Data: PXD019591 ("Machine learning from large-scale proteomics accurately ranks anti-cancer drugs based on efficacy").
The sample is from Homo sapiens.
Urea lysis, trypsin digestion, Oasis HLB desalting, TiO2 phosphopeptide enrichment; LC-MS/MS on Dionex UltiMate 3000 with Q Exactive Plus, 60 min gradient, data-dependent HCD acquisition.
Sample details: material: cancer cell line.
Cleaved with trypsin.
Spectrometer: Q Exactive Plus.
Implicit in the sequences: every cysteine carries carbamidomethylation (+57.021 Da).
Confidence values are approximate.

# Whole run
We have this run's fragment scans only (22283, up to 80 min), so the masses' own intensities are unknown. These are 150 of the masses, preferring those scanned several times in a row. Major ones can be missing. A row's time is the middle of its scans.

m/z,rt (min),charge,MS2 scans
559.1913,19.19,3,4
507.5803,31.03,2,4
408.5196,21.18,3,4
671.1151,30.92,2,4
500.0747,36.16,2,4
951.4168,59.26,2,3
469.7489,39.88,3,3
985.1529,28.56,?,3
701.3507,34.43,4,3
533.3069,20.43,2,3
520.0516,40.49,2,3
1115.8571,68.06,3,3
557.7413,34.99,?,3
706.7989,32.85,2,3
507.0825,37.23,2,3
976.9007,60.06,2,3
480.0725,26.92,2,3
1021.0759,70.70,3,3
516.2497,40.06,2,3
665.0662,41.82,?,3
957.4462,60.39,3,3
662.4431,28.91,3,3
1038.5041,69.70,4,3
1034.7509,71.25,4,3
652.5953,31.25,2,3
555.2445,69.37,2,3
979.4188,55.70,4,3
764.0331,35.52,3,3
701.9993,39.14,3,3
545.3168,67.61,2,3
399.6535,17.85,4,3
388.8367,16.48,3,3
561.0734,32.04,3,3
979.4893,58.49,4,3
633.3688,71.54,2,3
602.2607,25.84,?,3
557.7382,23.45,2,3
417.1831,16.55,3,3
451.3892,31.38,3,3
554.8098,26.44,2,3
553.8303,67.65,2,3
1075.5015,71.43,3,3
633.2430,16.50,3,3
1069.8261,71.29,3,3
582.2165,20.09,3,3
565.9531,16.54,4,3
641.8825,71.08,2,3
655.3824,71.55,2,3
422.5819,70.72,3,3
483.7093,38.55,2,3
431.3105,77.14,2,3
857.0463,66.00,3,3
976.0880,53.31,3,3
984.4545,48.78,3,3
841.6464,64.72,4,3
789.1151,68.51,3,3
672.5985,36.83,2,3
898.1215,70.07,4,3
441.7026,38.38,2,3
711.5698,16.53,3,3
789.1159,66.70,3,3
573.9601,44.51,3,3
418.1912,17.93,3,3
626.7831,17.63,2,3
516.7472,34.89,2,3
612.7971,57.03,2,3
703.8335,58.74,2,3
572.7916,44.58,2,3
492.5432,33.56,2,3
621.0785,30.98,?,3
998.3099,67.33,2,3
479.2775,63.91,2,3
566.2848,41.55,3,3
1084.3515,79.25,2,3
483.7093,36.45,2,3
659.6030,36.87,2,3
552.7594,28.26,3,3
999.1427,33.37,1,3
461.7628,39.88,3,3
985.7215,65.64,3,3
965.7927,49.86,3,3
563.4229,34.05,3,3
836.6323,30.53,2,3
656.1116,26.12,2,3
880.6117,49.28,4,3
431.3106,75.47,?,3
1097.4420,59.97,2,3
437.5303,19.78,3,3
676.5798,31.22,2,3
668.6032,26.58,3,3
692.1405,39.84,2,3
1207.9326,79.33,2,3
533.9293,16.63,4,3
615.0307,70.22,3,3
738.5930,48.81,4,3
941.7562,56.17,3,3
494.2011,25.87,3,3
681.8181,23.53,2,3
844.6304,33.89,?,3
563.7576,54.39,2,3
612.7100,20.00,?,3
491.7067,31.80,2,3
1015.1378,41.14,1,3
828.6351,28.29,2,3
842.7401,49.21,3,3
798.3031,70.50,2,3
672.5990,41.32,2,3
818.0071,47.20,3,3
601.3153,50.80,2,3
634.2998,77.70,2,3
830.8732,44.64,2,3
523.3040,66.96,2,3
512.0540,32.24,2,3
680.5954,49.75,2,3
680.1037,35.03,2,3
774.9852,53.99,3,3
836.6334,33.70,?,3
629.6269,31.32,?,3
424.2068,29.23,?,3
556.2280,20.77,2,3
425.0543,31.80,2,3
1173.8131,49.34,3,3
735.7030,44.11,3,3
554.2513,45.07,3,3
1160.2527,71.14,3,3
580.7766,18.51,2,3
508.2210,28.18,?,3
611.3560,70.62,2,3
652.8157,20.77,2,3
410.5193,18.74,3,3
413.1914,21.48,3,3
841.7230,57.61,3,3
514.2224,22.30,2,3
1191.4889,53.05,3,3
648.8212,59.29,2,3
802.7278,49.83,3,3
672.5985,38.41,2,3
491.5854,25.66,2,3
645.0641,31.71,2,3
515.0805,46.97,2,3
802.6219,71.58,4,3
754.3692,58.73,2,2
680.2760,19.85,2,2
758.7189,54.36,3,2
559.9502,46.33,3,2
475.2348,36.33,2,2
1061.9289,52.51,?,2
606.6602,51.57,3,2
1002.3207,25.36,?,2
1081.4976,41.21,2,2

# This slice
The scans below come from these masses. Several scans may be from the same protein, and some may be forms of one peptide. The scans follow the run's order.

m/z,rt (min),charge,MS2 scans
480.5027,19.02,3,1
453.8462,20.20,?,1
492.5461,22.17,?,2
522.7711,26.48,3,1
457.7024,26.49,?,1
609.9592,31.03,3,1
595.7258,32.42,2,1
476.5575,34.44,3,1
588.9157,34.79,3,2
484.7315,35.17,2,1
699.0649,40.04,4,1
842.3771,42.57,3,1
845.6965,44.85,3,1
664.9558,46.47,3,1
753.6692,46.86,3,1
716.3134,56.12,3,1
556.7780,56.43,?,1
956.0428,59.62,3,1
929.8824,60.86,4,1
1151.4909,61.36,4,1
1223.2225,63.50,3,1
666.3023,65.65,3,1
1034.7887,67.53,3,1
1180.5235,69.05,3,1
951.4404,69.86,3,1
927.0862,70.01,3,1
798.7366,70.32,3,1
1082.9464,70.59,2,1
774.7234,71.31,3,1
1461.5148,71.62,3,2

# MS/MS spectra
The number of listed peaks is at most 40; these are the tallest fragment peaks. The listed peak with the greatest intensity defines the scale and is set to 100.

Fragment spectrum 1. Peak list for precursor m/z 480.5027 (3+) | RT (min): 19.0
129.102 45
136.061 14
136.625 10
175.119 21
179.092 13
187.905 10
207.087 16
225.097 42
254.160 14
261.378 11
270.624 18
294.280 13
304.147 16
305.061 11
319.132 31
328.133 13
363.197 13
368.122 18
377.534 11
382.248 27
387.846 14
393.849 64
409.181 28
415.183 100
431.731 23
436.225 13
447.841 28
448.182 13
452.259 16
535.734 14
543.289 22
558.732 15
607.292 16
Leading candidate: HSHS[+79.9663]HS[+79.9663]PM[+15.9949]STR - 45%; alternatively HS[+79.9663]HSHS[+79.9663]PM[+15.9949]STR - 35%; alternatively HS[+79.9663]HS[+79.9663]HSPM[+15.9949]STR - 10%
Positional isomers that this scan does not fully resolve.
Protein: Transformer-2 protein homolog beta (TRA2B, P62995)
Fragment annotation (first sequence): 225.097 [b2], 447.841 [precursor-H3PO4 3+], 543.289 [y5-CH4SO], 175.119 [y1], 368.122 [b6-H3PO4 2+], 304.147 [y5 2+], 607.292 [y5], 207.087 [b2-H2O], 363.197 [y3]

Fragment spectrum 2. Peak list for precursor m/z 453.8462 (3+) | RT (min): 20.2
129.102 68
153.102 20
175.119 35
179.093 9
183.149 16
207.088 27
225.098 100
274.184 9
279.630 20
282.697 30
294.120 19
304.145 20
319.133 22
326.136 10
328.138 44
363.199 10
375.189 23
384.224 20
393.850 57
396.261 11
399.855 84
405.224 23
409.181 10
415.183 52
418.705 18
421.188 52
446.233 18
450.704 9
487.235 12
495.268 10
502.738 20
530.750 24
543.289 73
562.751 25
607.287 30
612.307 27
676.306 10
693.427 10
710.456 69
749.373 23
Leading candidate: HSHSHS[+79.9663]PM[+15.9949]STR - 85%; alternatively HSHS[+79.9663]HSPM[+15.9949]STR - 10%
Positional isomers that this scan does not fully resolve.
Protein: Transformer-2 protein homolog beta (TRA2B, P62995)
Fragment annotation (first sequence): 225.098 [b2], 543.289 [y5-CH4SO], 421.188 [precursor-H3PO4 3+], 328.138 [b6-H3PO4 2+], 175.119 [y1], 607.287 [y5], 207.088 [b2-H2O], 562.751 [y10-H3PO4 2+], 304.145 [y5 2+], 446.233 [y4-CH4SO], 676.306 [y6-H3PO4], 363.199 [y3], 450.704 [y8-H3PO4 2+]

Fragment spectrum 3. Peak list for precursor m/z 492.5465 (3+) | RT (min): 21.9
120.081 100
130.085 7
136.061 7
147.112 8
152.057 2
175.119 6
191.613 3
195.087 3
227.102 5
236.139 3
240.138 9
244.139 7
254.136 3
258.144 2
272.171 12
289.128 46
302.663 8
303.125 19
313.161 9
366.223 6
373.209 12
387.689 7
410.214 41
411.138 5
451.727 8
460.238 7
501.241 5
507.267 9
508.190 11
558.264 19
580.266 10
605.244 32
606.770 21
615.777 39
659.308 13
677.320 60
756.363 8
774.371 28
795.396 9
Leading candidate: SRS[+79.9663]PPTSELM[+15.9949]M[+15.9949]K - 85%
Protein: Centrosomal P4.1-associated protein (CPAP, Q9HC77)
Fragment annotation: 410.214 [b4-H3PO4], 605.244 [b5], 303.125 [b5 2+], 508.190 [b4], 507.267 [b5-H3PO4], 313.161 [b3-H3PO4], 147.112 [y1], 130.085 [y1-NH3], 244.139 [b2], 411.138 [b3], 254.136 [b5-H3PO4 2+]

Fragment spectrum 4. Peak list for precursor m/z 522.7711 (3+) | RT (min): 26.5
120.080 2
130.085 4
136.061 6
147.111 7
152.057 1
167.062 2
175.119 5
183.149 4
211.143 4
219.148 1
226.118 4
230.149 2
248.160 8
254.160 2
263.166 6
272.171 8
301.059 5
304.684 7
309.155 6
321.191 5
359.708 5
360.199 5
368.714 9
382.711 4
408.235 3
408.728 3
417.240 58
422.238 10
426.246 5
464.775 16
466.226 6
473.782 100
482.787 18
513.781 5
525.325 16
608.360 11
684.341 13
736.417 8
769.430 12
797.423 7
Leading candidate: unknown

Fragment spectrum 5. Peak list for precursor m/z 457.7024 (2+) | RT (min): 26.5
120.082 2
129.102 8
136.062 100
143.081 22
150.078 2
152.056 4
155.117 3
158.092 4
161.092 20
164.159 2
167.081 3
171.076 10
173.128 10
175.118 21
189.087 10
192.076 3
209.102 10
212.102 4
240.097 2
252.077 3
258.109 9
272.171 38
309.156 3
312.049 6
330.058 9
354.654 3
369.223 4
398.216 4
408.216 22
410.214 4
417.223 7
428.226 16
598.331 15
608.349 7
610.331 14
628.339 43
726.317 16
Leading candidate: STSLSS[+79.9663]PR - 85%; alternatively STSLS[+79.9663]SPR - 10%
Positional isomers that this scan does not fully resolve.
Protein: E3 ubiquitin-protein ligase Topors (TOPORS, Q9NS56)
Fragment annotation (first sequence): 628.339 [y6-H3PO4], 272.171 [y2], 175.118 [y1], 161.092 [a2], 428.226 [y4-H3PO4], 726.317 [y6], 171.076 [b2-H2O], 189.087 [b2], 258.109 [b3-H2O], 158.092 [y1-NH3], 354.654 [y6-H2O 2+]

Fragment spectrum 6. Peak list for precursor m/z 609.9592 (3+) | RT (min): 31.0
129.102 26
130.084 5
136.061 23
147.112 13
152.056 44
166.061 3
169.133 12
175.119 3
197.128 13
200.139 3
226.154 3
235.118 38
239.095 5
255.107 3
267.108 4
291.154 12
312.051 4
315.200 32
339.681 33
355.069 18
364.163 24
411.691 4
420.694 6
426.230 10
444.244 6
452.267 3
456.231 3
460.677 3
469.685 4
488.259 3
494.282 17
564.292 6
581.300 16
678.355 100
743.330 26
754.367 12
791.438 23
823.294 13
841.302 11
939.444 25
Leading candidate: ANS[+79.9663]KSEGSPVLPHEPAK - 50%; alternatively ANSKS[+79.9663]EGSPVLPHEPAK - 30%; alternatively ANSKSEGS[+79.9663]PVLPHEPAK - 20%
Positional isomers that this scan does not fully resolve.
Protein: TRAF2 and NCK-interacting protein kinase (TNIK, Q9UKE5)
Fragment annotation (first sequence): 678.355 [y6], 235.118 [int(PH)], 339.681 [y6 2+], 315.200 [y3], 743.330 [b8-H3PO4], 129.102 [y1-H2O], 939.444 [b10-H3PO4], 364.163 [int(PHE)], 791.438 [y7], 494.282 [y9 2+], 581.300 [y5], 147.112 [y1], 197.128 [int(PV)], 823.294 [b8-H2O], 169.133 [int(PV-CO)], 291.154 [y5 2+], 841.302 [b8], 426.230 [y4-H2O], 420.694 [b9-H3PO4 2+], 444.244 [y4], 267.108 [int(HE)], 469.685 [b9 2+], 460.677 [b9-H2O 2+], 200.139 [y2-H2O], 255.107 [b3-H3PO4]

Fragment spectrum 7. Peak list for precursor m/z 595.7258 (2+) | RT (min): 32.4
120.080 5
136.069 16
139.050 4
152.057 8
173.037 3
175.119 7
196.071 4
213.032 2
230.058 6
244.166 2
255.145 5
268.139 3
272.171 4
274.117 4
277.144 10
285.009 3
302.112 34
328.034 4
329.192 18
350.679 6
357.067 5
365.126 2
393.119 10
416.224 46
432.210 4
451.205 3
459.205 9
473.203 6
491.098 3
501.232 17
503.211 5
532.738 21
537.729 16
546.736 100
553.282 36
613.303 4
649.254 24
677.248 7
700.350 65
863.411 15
Leading candidate: S[+79.9663]CYFHSGPR - 99%
Protein: 1,4-alpha-glucan-branching enzyme (GBE1, Q04446)
Fragment annotation: 546.736 [precursor-H3PO4 2+], 700.350 [y6], 416.224 [y4], 553.282 [y5], 329.192 [y3], 863.411 [y7], 277.144 [y5 2+], 393.119 [b3-H3PO4], 175.119 [y1], 677.248 [b5-H3PO4], 230.058 [b2-H3PO4], 350.679 [y6 2+], 255.145 [y2-NH3], 120.080 [F immonium], 272.171 [y2], 328.034 [b2], 432.210 [y7 2+], 491.098 [b3], 268.139 [y5-H2O 2+]

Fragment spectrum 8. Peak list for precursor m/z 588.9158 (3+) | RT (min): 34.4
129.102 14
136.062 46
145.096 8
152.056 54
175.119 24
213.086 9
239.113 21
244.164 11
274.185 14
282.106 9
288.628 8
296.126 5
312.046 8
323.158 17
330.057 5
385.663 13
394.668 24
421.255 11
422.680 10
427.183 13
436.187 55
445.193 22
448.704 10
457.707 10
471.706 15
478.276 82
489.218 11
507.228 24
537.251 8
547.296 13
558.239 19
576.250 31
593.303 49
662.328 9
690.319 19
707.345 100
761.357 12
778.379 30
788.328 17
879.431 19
Leading candidate: HTGPNS[+79.9663]PDTANDGFVR - 99%
Protein: Heterogeneous nuclear ribonucleoprotein H (HNRNPH1, P31943) (or a close relative)
Fragment annotation: 707.345 [y6], 478.276 [y4], 593.303 [y5], 576.250 [b6-H3PO4], 778.379 [y7], 394.668 [b8-H3PO4 2+], 175.119 [y1], 507.228 [b5], 445.193 [b9-H3PO4 2+], 239.113 [b2], 879.431 [y8], 690.319 [y6-NH3], 788.328 [b8-H3PO4], 274.185 [y2], 761.357 [y7-NH3], 489.218 [b5-H2O], 421.255 [y3], 213.086 [int(PD)], 288.628 [b6-H3PO4 2+], 537.251 [y10-H2O 2+]

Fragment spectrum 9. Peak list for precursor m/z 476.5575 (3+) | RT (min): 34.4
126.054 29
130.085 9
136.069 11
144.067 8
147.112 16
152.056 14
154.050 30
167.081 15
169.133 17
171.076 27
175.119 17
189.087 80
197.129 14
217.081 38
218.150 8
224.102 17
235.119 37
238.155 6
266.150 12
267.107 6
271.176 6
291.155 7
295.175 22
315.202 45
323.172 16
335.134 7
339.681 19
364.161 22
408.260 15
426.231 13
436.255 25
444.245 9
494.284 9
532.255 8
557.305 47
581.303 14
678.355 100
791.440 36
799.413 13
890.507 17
Leading candidate: SEGS[+79.9663]PVLPHEPAK - 99%
Protein: TRAF2 and NCK-interacting protein kinase (TNIK, Q9UKE5)
Fragment annotation: 678.355 [y6], 189.087 [a2], 557.305 [y11-H3PO4 2+], 315.202 [y3], 217.081 [b2], 235.119 [int(PH)], 791.440 [y7], 364.161 [int(PHE)], 339.681 [y6 2+], 169.133 [int(PV-CO)], 890.507 [y8], 147.112 [y1], 581.303 [y5], 197.129 [int(PV)], 426.231 [y4-H2O], 444.245 [y4], 494.284 [y9 2+], 130.085 [y1-NH3], 218.150 [y2], 291.155 [y5 2+], 267.107 [int(HE)]

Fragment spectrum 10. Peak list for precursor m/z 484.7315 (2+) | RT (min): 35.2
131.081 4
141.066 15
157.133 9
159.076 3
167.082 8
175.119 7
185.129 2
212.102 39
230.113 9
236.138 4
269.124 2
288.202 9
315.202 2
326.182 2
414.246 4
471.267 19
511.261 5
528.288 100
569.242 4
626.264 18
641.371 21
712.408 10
Leading candidate: GTALGGGS[+79.9663]IR - 99%
Protein: WAS/WASL-interacting protein family member 1 (WIPF1, O43516)
Fragment annotation: 528.288 [y6-H3PO4], 212.102 [b3-H2O], 641.371 [y7-H3PO4], 471.267 [y5-H3PO4], 626.264 [y6], 141.066 [b2-H2O], 712.408 [y8-H3PO4], 157.133 [int(AL-CO)], 288.202 [y2], 230.113 [b3], 175.119 [y1], 569.242 [y5], 131.081 [a2], 414.246 [y4-H3PO4], 236.138 [y5-H3PO4 2+], 159.076 [b2], 185.129 [int(AL)]

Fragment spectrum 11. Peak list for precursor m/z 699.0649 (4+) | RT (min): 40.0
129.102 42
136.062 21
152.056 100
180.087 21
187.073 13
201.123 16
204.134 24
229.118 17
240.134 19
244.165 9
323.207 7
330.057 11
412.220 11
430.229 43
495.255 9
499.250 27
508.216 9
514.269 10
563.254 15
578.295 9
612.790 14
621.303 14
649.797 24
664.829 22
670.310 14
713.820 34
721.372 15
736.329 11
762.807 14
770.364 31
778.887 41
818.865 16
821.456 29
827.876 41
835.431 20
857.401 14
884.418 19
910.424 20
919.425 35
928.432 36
Leading candidate: EKGPTTGEGALDLSDVHS[+79.9663]PPKS[+79.9663]PEGK - 90%
Protein: Centrosomal protein 43 (CEP43, O95684)
Fragment annotation: 430.229 [y4], 129.102 [y1-H2O], 827.876 [y15-H3PO4 2+], 928.432 [b10], 919.425 [y8], 713.820 [y13-H3PO4 2+], 770.364 [y14-H3PO4 2+], 821.456 [y8-H3PO4], 499.250 [y5-H3PO4], 204.134 [y2], 910.424 [b10-H2O], 240.134 [b2-H2O], 884.418 [y16-H3PO4 2+], 229.118 [int(LD)], 201.123 [int(LS)], 563.254 [y10-H3PO4 2+], 612.790 [y11-H3PO4 2+], 857.401 [b9], 762.807 [y13 2+], 187.073 [int(GE)], 412.220 [b4], 495.255 [b5-H2O], 323.207 [int(PPK)]

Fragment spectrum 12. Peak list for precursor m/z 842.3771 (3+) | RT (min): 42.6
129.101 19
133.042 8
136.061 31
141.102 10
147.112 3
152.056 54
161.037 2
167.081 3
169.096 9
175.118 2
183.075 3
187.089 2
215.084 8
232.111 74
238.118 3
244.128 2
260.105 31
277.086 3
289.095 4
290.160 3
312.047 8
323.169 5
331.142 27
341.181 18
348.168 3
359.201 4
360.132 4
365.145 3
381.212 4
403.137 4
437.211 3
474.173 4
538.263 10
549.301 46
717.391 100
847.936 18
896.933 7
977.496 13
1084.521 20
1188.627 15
Leading candidate: CVACQNPDKPS[+79.9663]PSTSVPAPASFK - 85%
Protein: E3 SUMO-protein ligase RanBP2 (RANBP2, P49792)
Fragment annotation: 717.391 [y7], 232.111 [a2], 549.301 [y5], 260.105 [b2], 331.142 [b3], 1084.521 [y21-H3PO4 2+], 129.101 [y1-H2O], 847.936 [y17-H3PO4 2+], 341.181 [int(PDK)], 1188.627 [y12], 141.102 [int(PA-CO)], 169.096 [int(PA)], 133.042 [a1], 896.933 [y17 2+], 403.137 [int(CQN)], 381.212 [y3], 289.095 [int(CQ)], 360.132 [int(ACQ)], 474.173 [int(ACQN)], 359.201 [y7 2+], 147.112 [y1], 244.128 [int(DK)]

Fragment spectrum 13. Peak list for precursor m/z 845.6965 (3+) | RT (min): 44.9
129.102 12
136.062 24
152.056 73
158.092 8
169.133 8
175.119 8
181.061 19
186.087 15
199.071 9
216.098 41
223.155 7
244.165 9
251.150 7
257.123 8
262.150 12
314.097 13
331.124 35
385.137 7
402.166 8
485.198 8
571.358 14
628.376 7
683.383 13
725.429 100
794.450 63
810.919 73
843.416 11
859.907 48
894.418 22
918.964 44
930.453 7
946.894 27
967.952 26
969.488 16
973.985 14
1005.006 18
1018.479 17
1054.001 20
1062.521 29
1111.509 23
Leading candidate: SQDATFS[+79.9663]PGSEQAEKS[+79.9663]PGPIVSR - 99%
Protein: Zinc finger C3HC-type protein 1 (ZC3HC1, Q86WB0)
Fragment annotation: 725.429 [y7], 810.919 [y16-H3PO4 2+], 794.450 [y8-H3PO4], 859.907 [y16 2+], 216.098 [b2], 331.124 [b3], 967.952 [y18-H3PO4 2+], 1111.509 [y21-H3PO4 2+], 894.418 [y17-H3PO4 2+], 1054.001 [y20-H3PO4 2+], 1018.479 [y19-H3PO4 2+], 571.358 [y5], 314.097 [b3-NH3], 262.150 [y2], 199.071 [b2-NH3], 158.092 [y1-NH3], 402.166 [b4], 485.198 [b5-H2O], 175.119 [y1], 628.376 [y6], 385.137 [b4-NH3]

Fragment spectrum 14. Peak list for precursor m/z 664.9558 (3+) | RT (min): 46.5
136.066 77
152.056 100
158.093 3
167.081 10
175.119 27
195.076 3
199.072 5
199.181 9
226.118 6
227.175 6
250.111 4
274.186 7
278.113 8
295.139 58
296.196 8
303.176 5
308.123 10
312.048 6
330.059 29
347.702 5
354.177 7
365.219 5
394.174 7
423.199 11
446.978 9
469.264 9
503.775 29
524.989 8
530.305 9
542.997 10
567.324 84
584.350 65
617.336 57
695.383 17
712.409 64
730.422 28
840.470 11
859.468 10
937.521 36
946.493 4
Leading candidate: SGYIS[+79.9663]ESENSEISQQVR - 45%; alternatively SGYISES[+79.9663]ENSEISQQVR - 35%; alternatively SGYISESENS[+79.9663]EISQQVR - 5%
Positional isomers that this scan does not fully resolve.
Protein: ATPase family AAA domain-containing protein 5 (ATAD5, Q96QE3)
Fragment annotation (first sequence): 712.409 [y6-H2O], 617.336 [y5], 730.422 [y6], 175.119 [y1], 308.123 [b3], 859.468 [y7], 530.305 [y4], 274.186 [y2], 946.493 [y8], 158.093 [y1-NH3]

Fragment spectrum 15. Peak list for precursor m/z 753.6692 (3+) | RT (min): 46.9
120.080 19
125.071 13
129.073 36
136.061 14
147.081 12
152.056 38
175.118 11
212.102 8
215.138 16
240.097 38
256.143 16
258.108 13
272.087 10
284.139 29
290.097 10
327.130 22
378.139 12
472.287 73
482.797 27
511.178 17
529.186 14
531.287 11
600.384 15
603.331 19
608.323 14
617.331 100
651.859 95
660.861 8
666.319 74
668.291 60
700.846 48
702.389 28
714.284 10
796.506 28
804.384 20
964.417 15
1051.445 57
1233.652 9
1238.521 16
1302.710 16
Leading candidate: EQSSDLTPS[+79.9663]GDVS[+79.9663]PVKPLSR - 65%; alternatively EQSSDLT[+79.9663]PSGDVS[+79.9663]PVKPLSR - 20%
Positional isomers that this scan does not fully resolve.
Protein: Microprocessor complex subunit DGCR8 (DGCR8, Q8WYQ5), if the peptide is right
Fragment annotation (first sequence): 472.287 [y4], 700.846 [y13-H3PO4 2+], 240.097 [b2-H2O], 796.506 [y7], 482.797 [y9-H3PO4 2+], 327.130 [b3-H2O], 600.384 [y5], 529.186 [b5-H2O], 258.108 [b2], 175.118 [y1], 272.087 [int(SSD-H2O)], 290.097 [int(SSD)]

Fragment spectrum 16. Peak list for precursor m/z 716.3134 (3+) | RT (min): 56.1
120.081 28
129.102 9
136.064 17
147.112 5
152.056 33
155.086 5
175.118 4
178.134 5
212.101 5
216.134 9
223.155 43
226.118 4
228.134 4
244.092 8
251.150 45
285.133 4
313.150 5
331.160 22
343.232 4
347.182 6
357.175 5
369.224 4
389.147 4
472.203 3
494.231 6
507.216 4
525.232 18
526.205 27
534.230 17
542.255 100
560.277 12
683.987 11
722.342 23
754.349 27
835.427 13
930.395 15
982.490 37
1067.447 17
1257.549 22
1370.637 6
Leading candidate: HLNEIDLFHCIDPNDS[+79.9663]K - 99%
Protein: Prostaglandin E synthase 3 (PTGES3, Q15185)
Fragment annotation: 542.255 [y5-H3PO4], 251.150 [b2], 223.155 [a2], 982.490 [b8], 120.081 [F immonium], 754.349 [b12 2+], 526.205 [int(HCID)], 722.342 [b6], 331.160 [y3-H3PO4], 534.230 [y9-H3PO4 2+], 1067.447 [y9-H3PO4], 930.395 [y8-H3PO4], 835.427 [b7], 560.277 [b9 2+], 216.134 [y2-H3PO4], 129.102 [y1-H2O], 244.092 [int(NE)], 494.231 [b4], 347.182 [b3-H2O], 357.175 [int(LNE)], 147.112 [y1], 212.101 [int(PN)], 285.133 [int(FH)], 389.147 [int(CID)], 228.134 [int(LN)], 472.203 [int(NEID)]

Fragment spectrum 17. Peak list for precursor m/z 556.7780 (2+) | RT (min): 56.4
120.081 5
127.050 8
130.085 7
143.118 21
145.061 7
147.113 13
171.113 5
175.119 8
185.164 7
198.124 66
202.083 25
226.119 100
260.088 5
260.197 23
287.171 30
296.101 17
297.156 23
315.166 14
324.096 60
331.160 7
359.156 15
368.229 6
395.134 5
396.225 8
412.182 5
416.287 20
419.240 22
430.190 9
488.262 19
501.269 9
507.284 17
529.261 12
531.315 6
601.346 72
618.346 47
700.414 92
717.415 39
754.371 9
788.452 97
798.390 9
Leading candidate: SGGIVIS[+79.9663]PFR - 99%
Protein: Coiled-coil domain-containing protein 6 (CCDC6, Q16204)
Fragment annotation: 700.414 [y6-H3PO4], 601.346 [y5-H3PO4], 287.171 [a4], 202.083 [b3], 297.156 [b4-H2O], 419.240 [y3], 488.262 [y4-H3PO4], 315.166 [b4], 798.390 [y6], 127.050 [b2-H2O], 396.225 [b5-H2O], 175.119 [y1], 145.061 [b2], 120.081 [F immonium]

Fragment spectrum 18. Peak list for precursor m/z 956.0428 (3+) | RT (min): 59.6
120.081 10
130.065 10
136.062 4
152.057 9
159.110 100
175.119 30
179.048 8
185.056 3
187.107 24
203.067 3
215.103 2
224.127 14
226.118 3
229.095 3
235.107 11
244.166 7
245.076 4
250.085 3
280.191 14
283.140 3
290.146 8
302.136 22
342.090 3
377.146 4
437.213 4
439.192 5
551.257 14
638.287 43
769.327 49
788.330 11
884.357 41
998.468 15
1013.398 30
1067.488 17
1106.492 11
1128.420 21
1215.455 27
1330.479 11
Leading candidate: SVDFNNWKDWEDDSDEDMSNFDR - 99%
Protein: Prostaglandin E synthase 3 (PTGES3, Q15185)
Fragment annotation: 159.110 [a2], 769.327 [y6], 638.287 [y5], 884.357 [y7], 1013.398 [y8], 175.119 [y1], 1215.455 [y10], 187.107 [b2], 302.136 [b3], 1128.420 [y9], 551.257 [y4], 1330.479 [y11], 1106.492 [b9], 120.081 [F immonium], 290.146 [y2], 245.076 [int(ED)], 377.146 [int(DFN)], 437.213 [y3], 203.067 [int(DS)], 229.095 [int(NN)], 185.056 [int(DS-H2O)], 215.103 [int(VD)]

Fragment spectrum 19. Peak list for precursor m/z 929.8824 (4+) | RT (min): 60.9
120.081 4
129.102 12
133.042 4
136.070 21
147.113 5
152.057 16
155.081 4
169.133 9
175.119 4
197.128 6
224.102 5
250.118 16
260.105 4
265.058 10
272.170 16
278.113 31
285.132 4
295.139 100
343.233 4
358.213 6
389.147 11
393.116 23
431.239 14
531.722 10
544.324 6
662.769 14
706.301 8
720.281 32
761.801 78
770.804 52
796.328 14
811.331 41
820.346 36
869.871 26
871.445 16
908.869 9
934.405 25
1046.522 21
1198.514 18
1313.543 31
Leading candidate: none found

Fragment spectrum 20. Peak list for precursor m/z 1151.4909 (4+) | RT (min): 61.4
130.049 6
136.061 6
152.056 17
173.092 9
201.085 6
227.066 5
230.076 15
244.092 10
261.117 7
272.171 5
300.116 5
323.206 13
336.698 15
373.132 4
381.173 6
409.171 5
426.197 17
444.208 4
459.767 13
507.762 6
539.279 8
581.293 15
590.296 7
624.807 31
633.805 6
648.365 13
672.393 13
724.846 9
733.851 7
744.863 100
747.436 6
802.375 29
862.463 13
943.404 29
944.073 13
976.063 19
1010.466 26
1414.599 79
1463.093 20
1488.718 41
Leading candidate: AEPPKPEVVDS[+79.9663]TESIPVS[+79.9663]DEDSDAMVDDPNDEDFVPFRPR - 10%; alternatively AEPPKPEVVDS[+79.9663]TESIPVSDEDS[+79.9663]DAMVDDPNDEDFVPFRPR - 10%; alternatively AEPPKPEVVDSTES[+79.9663]IPVS[+79.9663]DEDSDAMVDDPNDEDFVPFRPR - 10%; alternatively AEPPKPEVVDSTES[+79.9663]IPVSDEDS[+79.9663]DAMVDDPNDEDFVPFRPR - 10%
Positional isomers that this scan does not fully resolve.
Protein: Zinc finger MYM-type protein 3 (ZMYM3, Q14202), if the peptide is right
Fragment annotation (first sequence): 744.863 [y12 2+], 1488.718 [y12], 802.375 [y13 2+], 1010.466 [y17 2+], 230.076 [int(ND)], 336.698 [y5 2+], 459.767 [y7 2+], 672.393 [y5], 648.365 [int(PPKPEV)], 323.206 [int(PPK)], 173.092 [a2], 724.846 [b14-H3PO4 2+], 201.085 [b2], 272.171 [y2]

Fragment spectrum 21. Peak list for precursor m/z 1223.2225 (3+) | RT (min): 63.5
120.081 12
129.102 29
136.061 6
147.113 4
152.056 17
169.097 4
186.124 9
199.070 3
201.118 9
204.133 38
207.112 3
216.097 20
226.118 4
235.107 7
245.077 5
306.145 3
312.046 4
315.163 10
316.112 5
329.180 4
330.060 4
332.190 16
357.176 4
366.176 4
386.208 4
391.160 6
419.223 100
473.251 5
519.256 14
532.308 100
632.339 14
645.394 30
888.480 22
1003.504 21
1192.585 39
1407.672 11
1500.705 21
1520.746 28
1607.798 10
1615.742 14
Leading candidate: KFQDLSEGSSISQLSFAEDIS[+79.9663]ADEDDQILSQGK - 99%
Protein: Ribosomal RNA processing protein 1 homolog B (RRP1B, Q14684)
Fragment annotation: 419.223 [y4], 532.308 [y5], 1192.585 [b11], 204.133 [y2], 645.394 [y6], 129.102 [y1-H2O], 1520.746 [b14], 888.480 [y8], 1003.504 [y9], 1500.705 [y14-H3PO4], 216.097 [int(SQ)], 332.190 [y3], 632.339 [b5], 519.256 [b4], 1615.742 [y15-H3PO4], 120.081 [F immonium], 1407.672 [b13], 1607.798 [b15], 315.163 [y3-NH3], 186.124 [y2-H2O], 235.107 [int(SF)], 391.160 [int(FQD)], 245.077 [int(ED)], 316.112 [int(AED)], 357.176 [int(QDL)], 329.180 [int(ISQ)], 147.113 [y1], 207.112 [int(SF-CO)], 306.145 [int(SFA)]

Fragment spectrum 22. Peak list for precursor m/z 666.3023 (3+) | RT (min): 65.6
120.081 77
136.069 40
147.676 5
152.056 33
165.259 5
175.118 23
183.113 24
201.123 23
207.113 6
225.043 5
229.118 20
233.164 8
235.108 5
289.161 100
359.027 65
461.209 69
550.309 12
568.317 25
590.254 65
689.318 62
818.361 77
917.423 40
Leading candidate: FSSGYYDFLVEVEGDNR - 99%
Protein: Dolichyl-diphosphooligosaccharide--protein glycosyltransferase subunit 2 (RPN2, P04844)
Fragment annotation: 289.161 [y2], 120.081 [F immonium], 818.361 [y7], 461.209 [y4], 590.254 [y5], 689.318 [y6], 917.423 [y8], 201.123 [int(VE-CO)], 175.118 [y1], 229.118 [int(VE)], 207.113 [a2], 235.108 [b2]

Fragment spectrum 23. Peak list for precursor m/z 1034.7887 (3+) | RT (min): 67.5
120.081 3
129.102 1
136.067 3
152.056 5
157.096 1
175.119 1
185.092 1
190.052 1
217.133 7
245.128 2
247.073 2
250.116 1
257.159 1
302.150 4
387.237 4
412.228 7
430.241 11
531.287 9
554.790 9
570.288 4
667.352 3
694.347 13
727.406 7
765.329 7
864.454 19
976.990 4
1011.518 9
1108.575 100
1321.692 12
Leading candidate: SRS[+79.9663]VS[+79.9663]SVAGMGMDPSTAGGVPFGLYTPASR - 20%; alternatively SRS[+79.9663]VSS[+79.9663]VAGMGMDPSTAGGVPFGLYTPASR - 20%; alternatively S[+79.9663]RSVS[+79.9663]SVAGMGMDPSTAGGVPFGLYTPASR - 10%; alternatively S[+79.9663]RSVSS[+79.9663]VAGMGMDPSTAGGVPFGLYTPASR - 10%
Positional isomers that this scan does not fully resolve.
Protein: E3 ubiquitin-protein ligase ZNRF1 (ZNRF1, Q8ND25), if the peptide is right
Fragment annotation (first sequence): 1108.575 [y10], 864.454 [y8], 694.347 [y6], 1321.692 [y13], 430.241 [y4], 554.790 [y10 2+], 531.287 [y5], 1011.518 [y9], 765.329 [b7-H3PO4], 412.228 [b4-H3PO4], 302.150 [int(PFG)], 120.081 [F immonium], 245.128 [y2-NH3], 247.073 [int(MD)], 175.119 [y1], 129.102 [int(GV-CO)], 157.096 [int(GV)], 185.092 [int(PS)]

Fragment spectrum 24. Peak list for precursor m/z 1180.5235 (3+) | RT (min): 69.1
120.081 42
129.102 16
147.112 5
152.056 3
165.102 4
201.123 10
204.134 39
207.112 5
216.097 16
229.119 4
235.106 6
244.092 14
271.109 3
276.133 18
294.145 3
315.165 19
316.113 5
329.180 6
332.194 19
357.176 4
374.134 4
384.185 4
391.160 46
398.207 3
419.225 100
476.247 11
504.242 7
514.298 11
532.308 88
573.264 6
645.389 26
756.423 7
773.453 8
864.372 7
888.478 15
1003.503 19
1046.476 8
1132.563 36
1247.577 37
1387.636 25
Relative to scan 21, this peptide measures about 128.10 Da lighter. Shared peaks include that scan's y1, y2, y3, y4, y5, y6, y8 and y9. Moved by the same mass: that scan's b4 to 391.160 (b3 here), b5 to 504.242 (b4 here).
Leading candidate: FQDLSEGSSISQLSFAEDIS[+79.9663]ADEDDQILSQGK - 85%; alternatively FQDLSEGSSISQLS[+79.9663]FAEDISADEDDQILSQGK - 5%
Positional isomers that this scan does not fully resolve.
Protein: Ribosomal RNA processing protein 1 homolog B (RRP1B, Q14684)
Fragment annotation (first sequence): 419.225 [y4], 532.308 [y5], 391.160 [b3], 120.081 [F immonium], 204.134 [y2], 1247.577 [y11], 645.389 [y6], 1387.636 [y13-H3PO4], 1003.503 [y9], 332.194 [y3], 315.165 [y3-NH3], 276.133 [b2], 216.097 [int(SQ)], 129.102 [y1-H2O], 888.478 [y8], 244.092 [int(QD)], 476.247 [a4], 514.298 [y5-H2O], 201.123 [int(LS)], 1046.476 [b10-H2O], 773.453 [y7], 864.372 [b8], 756.423 [y7-NH3], 504.242 [b4], 329.180 [int(ISQ)], 235.106 [int(SF)], 573.264 [b5-H2O], 316.113 [int(AED)], 147.112 [y1], 207.112 [int(SF-CO)], 357.176 [int(QDL)], 374.134 [b3-NH3], 229.119 [int(DL)]

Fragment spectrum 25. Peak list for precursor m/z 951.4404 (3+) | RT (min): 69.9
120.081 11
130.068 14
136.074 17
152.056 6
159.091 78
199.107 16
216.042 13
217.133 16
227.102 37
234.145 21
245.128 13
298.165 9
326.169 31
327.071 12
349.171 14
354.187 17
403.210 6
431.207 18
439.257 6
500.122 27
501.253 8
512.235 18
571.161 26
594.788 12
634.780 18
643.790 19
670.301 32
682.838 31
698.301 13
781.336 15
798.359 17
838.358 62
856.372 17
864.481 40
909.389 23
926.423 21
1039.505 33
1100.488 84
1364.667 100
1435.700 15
Leading candidate: RNT[+79.9663]FVGTPFWMAPEVIQQSAYDSK - 98%
Protein: Serine/threonine-protein kinase 26 (STK26, Q9P289)
Fragment annotation: 1364.667 [y12], 1100.488 [b9], 159.091 [W immonium], 838.358 [b7-H2O], 227.102 [int(PE)], 1039.505 [y9], 670.301 [y6], 326.169 [int(PEV)], 682.838 [y12 2+], 909.389 [y8-NH3], 234.145 [y2], 926.423 [y8], 643.790 [b10 2+], 512.235 [y4], 431.207 [int(PFW)], 634.780 [b10-H2O 2+], 856.372 [b7], 136.074 [Y immonium], 354.187 [b3-H3PO4], 798.359 [y7], 199.107 [int(TP)], 217.133 [int(PF-CO)], 1435.700 [y13], 781.336 [y7-NH3], 349.171 [y3], 698.301 [b5], 245.128 [int(PF)], 120.081 [F immonium], 501.253 [b4-H3PO4], 439.257 [int(PEVI)]

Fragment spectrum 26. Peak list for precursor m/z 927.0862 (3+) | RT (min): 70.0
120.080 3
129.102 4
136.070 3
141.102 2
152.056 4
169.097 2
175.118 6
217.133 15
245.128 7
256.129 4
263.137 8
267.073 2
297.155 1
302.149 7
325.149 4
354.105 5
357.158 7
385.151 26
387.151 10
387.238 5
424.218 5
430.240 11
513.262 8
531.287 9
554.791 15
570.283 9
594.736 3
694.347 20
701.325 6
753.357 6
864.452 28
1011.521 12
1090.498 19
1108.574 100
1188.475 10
Leading candidate: S[+79.9663]VSSVAGMGMDPSTAGGVPFGLYTPASR - 75%; alternatively SVS[+79.9663]SVAGMGMDPSTAGGVPFGLYTPASR - 10%
Positional isomers that this scan does not fully resolve.
Protein: E3 ubiquitin-protein ligase ZNRF1 (ZNRF1, Q8ND25)
Fragment annotation (first sequence): 1108.574 [y10], 864.452 [y8], 694.347 [y6], 217.133 [int(PF-CO)], 554.791 [y10 2+], 1011.521 [y9], 430.240 [y4], 531.287 [y5], 570.283 [b7-H3PO4], 513.262 [b6-H3PO4], 302.149 [int(PFG)], 245.128 [int(PF)], 701.325 [b8-H3PO4], 175.118 [y1], 424.218 [y8-NH3 2+], 354.105 [b3], 256.129 [b3-H3PO4], 120.080 [F immonium], 267.073 [b2], 169.097 [b2-H3PO4]

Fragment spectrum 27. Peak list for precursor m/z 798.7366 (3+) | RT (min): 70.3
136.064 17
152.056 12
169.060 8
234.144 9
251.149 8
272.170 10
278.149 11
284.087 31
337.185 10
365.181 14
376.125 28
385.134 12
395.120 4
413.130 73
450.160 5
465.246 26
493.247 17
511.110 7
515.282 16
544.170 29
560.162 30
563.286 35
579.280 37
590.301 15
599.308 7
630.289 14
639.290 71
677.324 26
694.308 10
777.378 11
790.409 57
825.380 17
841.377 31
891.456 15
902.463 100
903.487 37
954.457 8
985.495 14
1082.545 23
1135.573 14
Leading candidate: HLDVPDIIITPPT[+79.9663]PTGMMLPR - 95%
Protein: Uncharacterized protein C16orf74 (C16orf74, Q96GX8)
Fragment annotation: 902.463 [y8], 639.290 [y11 2+], 790.409 [b7], 903.487 [b8], 376.125 [int(PPT[+79.9663])], 677.324 [b6], 465.246 [b4], 1082.545 [y10-H3PO4], 493.247 [y9-H3PO4 2+], 590.301 [y11-H3PO4 2+], 630.289 [y11-H2O 2+], 985.495 [y9-H3PO4], 272.170 [y2], 251.149 [b2]

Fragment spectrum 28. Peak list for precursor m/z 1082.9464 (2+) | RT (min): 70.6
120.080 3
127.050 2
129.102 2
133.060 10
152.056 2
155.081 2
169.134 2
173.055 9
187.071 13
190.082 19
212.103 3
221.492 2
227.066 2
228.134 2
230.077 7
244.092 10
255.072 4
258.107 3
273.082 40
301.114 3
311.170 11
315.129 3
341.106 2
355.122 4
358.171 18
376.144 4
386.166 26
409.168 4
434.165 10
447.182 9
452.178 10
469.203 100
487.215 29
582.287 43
Leading candidate: [+43.0058]-DNLTLWTSDQQDEEAGEGN - 40%
Protein: 14-3-3 protein eta (YWHAH, Q04917), if the peptide is right
Fragment annotation: 469.203 [b4-H2O], 582.287 [b5-H2O], 273.082 [b2], 487.215 [b4], 386.166 [b3], 190.082 [y2], 358.171 [a3], 187.071 [int(GE)], 244.092 [int(DQ)], 133.060 [y1], 447.182 [y5], 173.055 [y2-NH3], 376.144 [y4], 255.072 [b2-H2O], 315.129 [int(AGEG)], 258.107 [int(EAG)], 301.114 [y3-H2O], 228.134 [int(NL)]

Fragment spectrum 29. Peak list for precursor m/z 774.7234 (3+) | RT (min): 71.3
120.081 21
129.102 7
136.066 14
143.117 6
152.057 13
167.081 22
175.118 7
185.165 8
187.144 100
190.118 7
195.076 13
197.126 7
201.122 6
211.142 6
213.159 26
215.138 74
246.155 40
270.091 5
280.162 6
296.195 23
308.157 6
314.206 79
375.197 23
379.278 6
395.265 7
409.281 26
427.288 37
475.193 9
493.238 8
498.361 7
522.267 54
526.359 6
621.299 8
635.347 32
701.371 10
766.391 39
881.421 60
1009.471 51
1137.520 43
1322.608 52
Leading candidate: TIVLVPS[+79.9663]PLGQQQDMIFEAR - 99%
Protein: Sperm-associated antigen 5 (SPAG5, Q96R06)
Fragment annotation: 187.144 [a2], 314.206 [b3], 215.138 [b2], 881.421 [y7], 522.267 [y4], 1322.608 [y11], 1009.471 [y8], 1137.520 [y9], 246.155 [y2], 766.391 [y6], 427.288 [b4], 635.347 [y5], 213.159 [int(IV)], 409.281 [b4-H2O], 375.197 [y3], 296.195 [b3-H2O], 120.081 [F immonium], 475.193 [int(PS[+79.9663]PL)], 185.165 [int(IV-CO)], 175.118 [y1], 197.126 [b2-H2O], 498.361 [a5], 211.142 [int(PL)], 526.359 [b5]

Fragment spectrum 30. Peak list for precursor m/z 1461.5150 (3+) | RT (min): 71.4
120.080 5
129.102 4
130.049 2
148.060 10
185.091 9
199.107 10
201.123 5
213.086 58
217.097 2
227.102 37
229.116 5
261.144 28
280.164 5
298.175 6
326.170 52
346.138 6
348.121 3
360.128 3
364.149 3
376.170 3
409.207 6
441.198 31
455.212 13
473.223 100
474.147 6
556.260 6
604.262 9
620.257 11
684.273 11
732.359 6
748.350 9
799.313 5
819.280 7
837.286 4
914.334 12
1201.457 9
Leading candidate: FSEMMNNMGGDEDVDLPEVDGADDDS[+79.9663]QDS[+79.9663]DDEKM[+15.9949]PDLE - 45%
Protein: Prostaglandin E synthase 3 (PTGES3, Q15185), if the peptide is right
Fragment annotation: 473.223 [y4], 326.170 [int(DLP)], 441.198 [int(PEVD)], 261.144 [y2], 455.212 [y4-H2O], 620.257 [y5], 148.060 [y1], 748.350 [y6], 346.138 [b3-H2O], 556.260 [y5-CH4SO], 120.080 [F immonium], 837.286 [b7-NH3], 376.170 [y3], 364.149 [b3], 348.121 [int(SEM)], 217.097 [b2-H2O], 130.049 [y1-H2O]

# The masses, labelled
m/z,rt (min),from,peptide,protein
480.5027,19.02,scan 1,HSHS[+79.9663]HS[+79.9663]PM[+15.9949]STR (site uncertain),TRA2B
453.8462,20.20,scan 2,HSHSHS[+79.9663]PM[+15.9949]STR (site uncertain),TRA2B
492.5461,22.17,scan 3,SRS[+79.9663]PPTSELM[+15.9949]M[+15.9949]K,CPAP
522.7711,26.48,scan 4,unknown,-
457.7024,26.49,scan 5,STSLSS[+79.9663]PR (site uncertain),TOPORS
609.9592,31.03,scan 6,ANS[+79.9663]KSEGSPVLPHEPAK (site uncertain),TNIK
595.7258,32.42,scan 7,S[+79.9663]CYFHSGPR,GBE1
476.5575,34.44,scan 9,SEGS[+79.9663]PVLPHEPAK,TNIK
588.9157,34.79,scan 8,HTGPNS[+79.9663]PDTANDGFVR,HNRNPH1 (or a close relative)
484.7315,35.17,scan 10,GTALGGGS[+79.9663]IR,WIPF1
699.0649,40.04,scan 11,EKGPTTGEGALDLSDVHS[+79.9663]PPKS[+79.9663]PEGK,CEP43
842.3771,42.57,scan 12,CVACQNPDKPS[+79.9663]PSTSVPAPASFK,RANBP2
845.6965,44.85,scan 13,SQDATFS[+79.9663]PGSEQAEKS[+79.9663]PGPIVSR,ZC3HC1
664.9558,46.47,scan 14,SGYIS[+79.9663]ESENSEISQQVR (site uncertain),ATAD5
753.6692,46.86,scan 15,EQSSDLTPS[+79.9663]GDVS[+79.9663]PVKPLSR (uncertain),"DGCR8, if the peptide is right"
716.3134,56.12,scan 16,HLNEIDLFHCIDPNDS[+79.9663]K,PTGES3
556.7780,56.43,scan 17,SGGIVIS[+79.9663]PFR,CCDC6
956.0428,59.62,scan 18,SVDFNNWKDWEDDSDEDMSNFDR,PTGES3
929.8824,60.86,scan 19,unknown,-
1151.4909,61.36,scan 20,AEPPKPEVVDS[+79.9663]TESIPVS[+79.9663]DEDSDAMVDDPNDEDFVPFRPR (only a guess),"ZMYM3, if the peptide is right"
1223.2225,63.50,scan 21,KFQDLSEGSSISQLSFAEDIS[+79.9663]ADEDDQILSQGK,RRP1B
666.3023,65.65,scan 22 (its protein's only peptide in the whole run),FSSGYYDFLVEVEGDNR,RPN2 (rests on one peptide)
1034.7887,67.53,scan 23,SRS[+79.9663]VS[+79.9663]SVAGMGMDPSTAGGVPFGLYTPASR (only a guess),"ZNRF1, if the peptide is right"
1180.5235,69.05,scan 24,FQDLSEGSSISQLSFAEDIS[+79.9663]ADEDDQILSQGK (site uncertain),RRP1B
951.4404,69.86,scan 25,RNT[+79.9663]FVGTPFWMAPEVIQQSAYDSK,STK26
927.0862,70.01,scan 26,S[+79.9663]VSSVAGMGMDPSTAGGVPFGLYTPASR (site uncertain),ZNRF1
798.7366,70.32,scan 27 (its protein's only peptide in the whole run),HLDVPDIIITPPT[+79.9663]PTGMMLPR,C16orf74 (rests on one peptide)
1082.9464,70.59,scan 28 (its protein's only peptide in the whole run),[+43.0058]-DNLTLWTSDQQDEEAGEGN (only a guess),"YWHAH, if the peptide is right (rests on one peptide)"
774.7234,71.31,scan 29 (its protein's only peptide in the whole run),TIVLVPS[+79.9663]PLGQQQDMIFEAR,SPAG5 (rests on one peptide)
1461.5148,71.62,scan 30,FSEMMNNMGGDEDVDLPEVDGADDDS[+79.9663]QDS[+79.9663]DDEKM[+15.9949]PDLE (only a guess),"PTGES3, if the peptide is right"

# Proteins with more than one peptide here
- Scans 6 and 9: 2 peptides of TRAF2 and NCK-interacting protein kinase (TNIK, Q9UKE5). These scans cover residues 762-778 of its 1360 residues.
- Scans 16 and 18: 2 peptides of Prostaglandin E synthase 3 (PTGES3, Q15185). These scans cover residues 49-65 and 100-122 of its 160 residues. Scan 30 may belong here too.
- Scans 21 and 24: 2 peptides of Ribosomal RNA processing protein 1 homolog B (RRP1B, Q14684). These scans cover residues 330-362 of its 758 residues.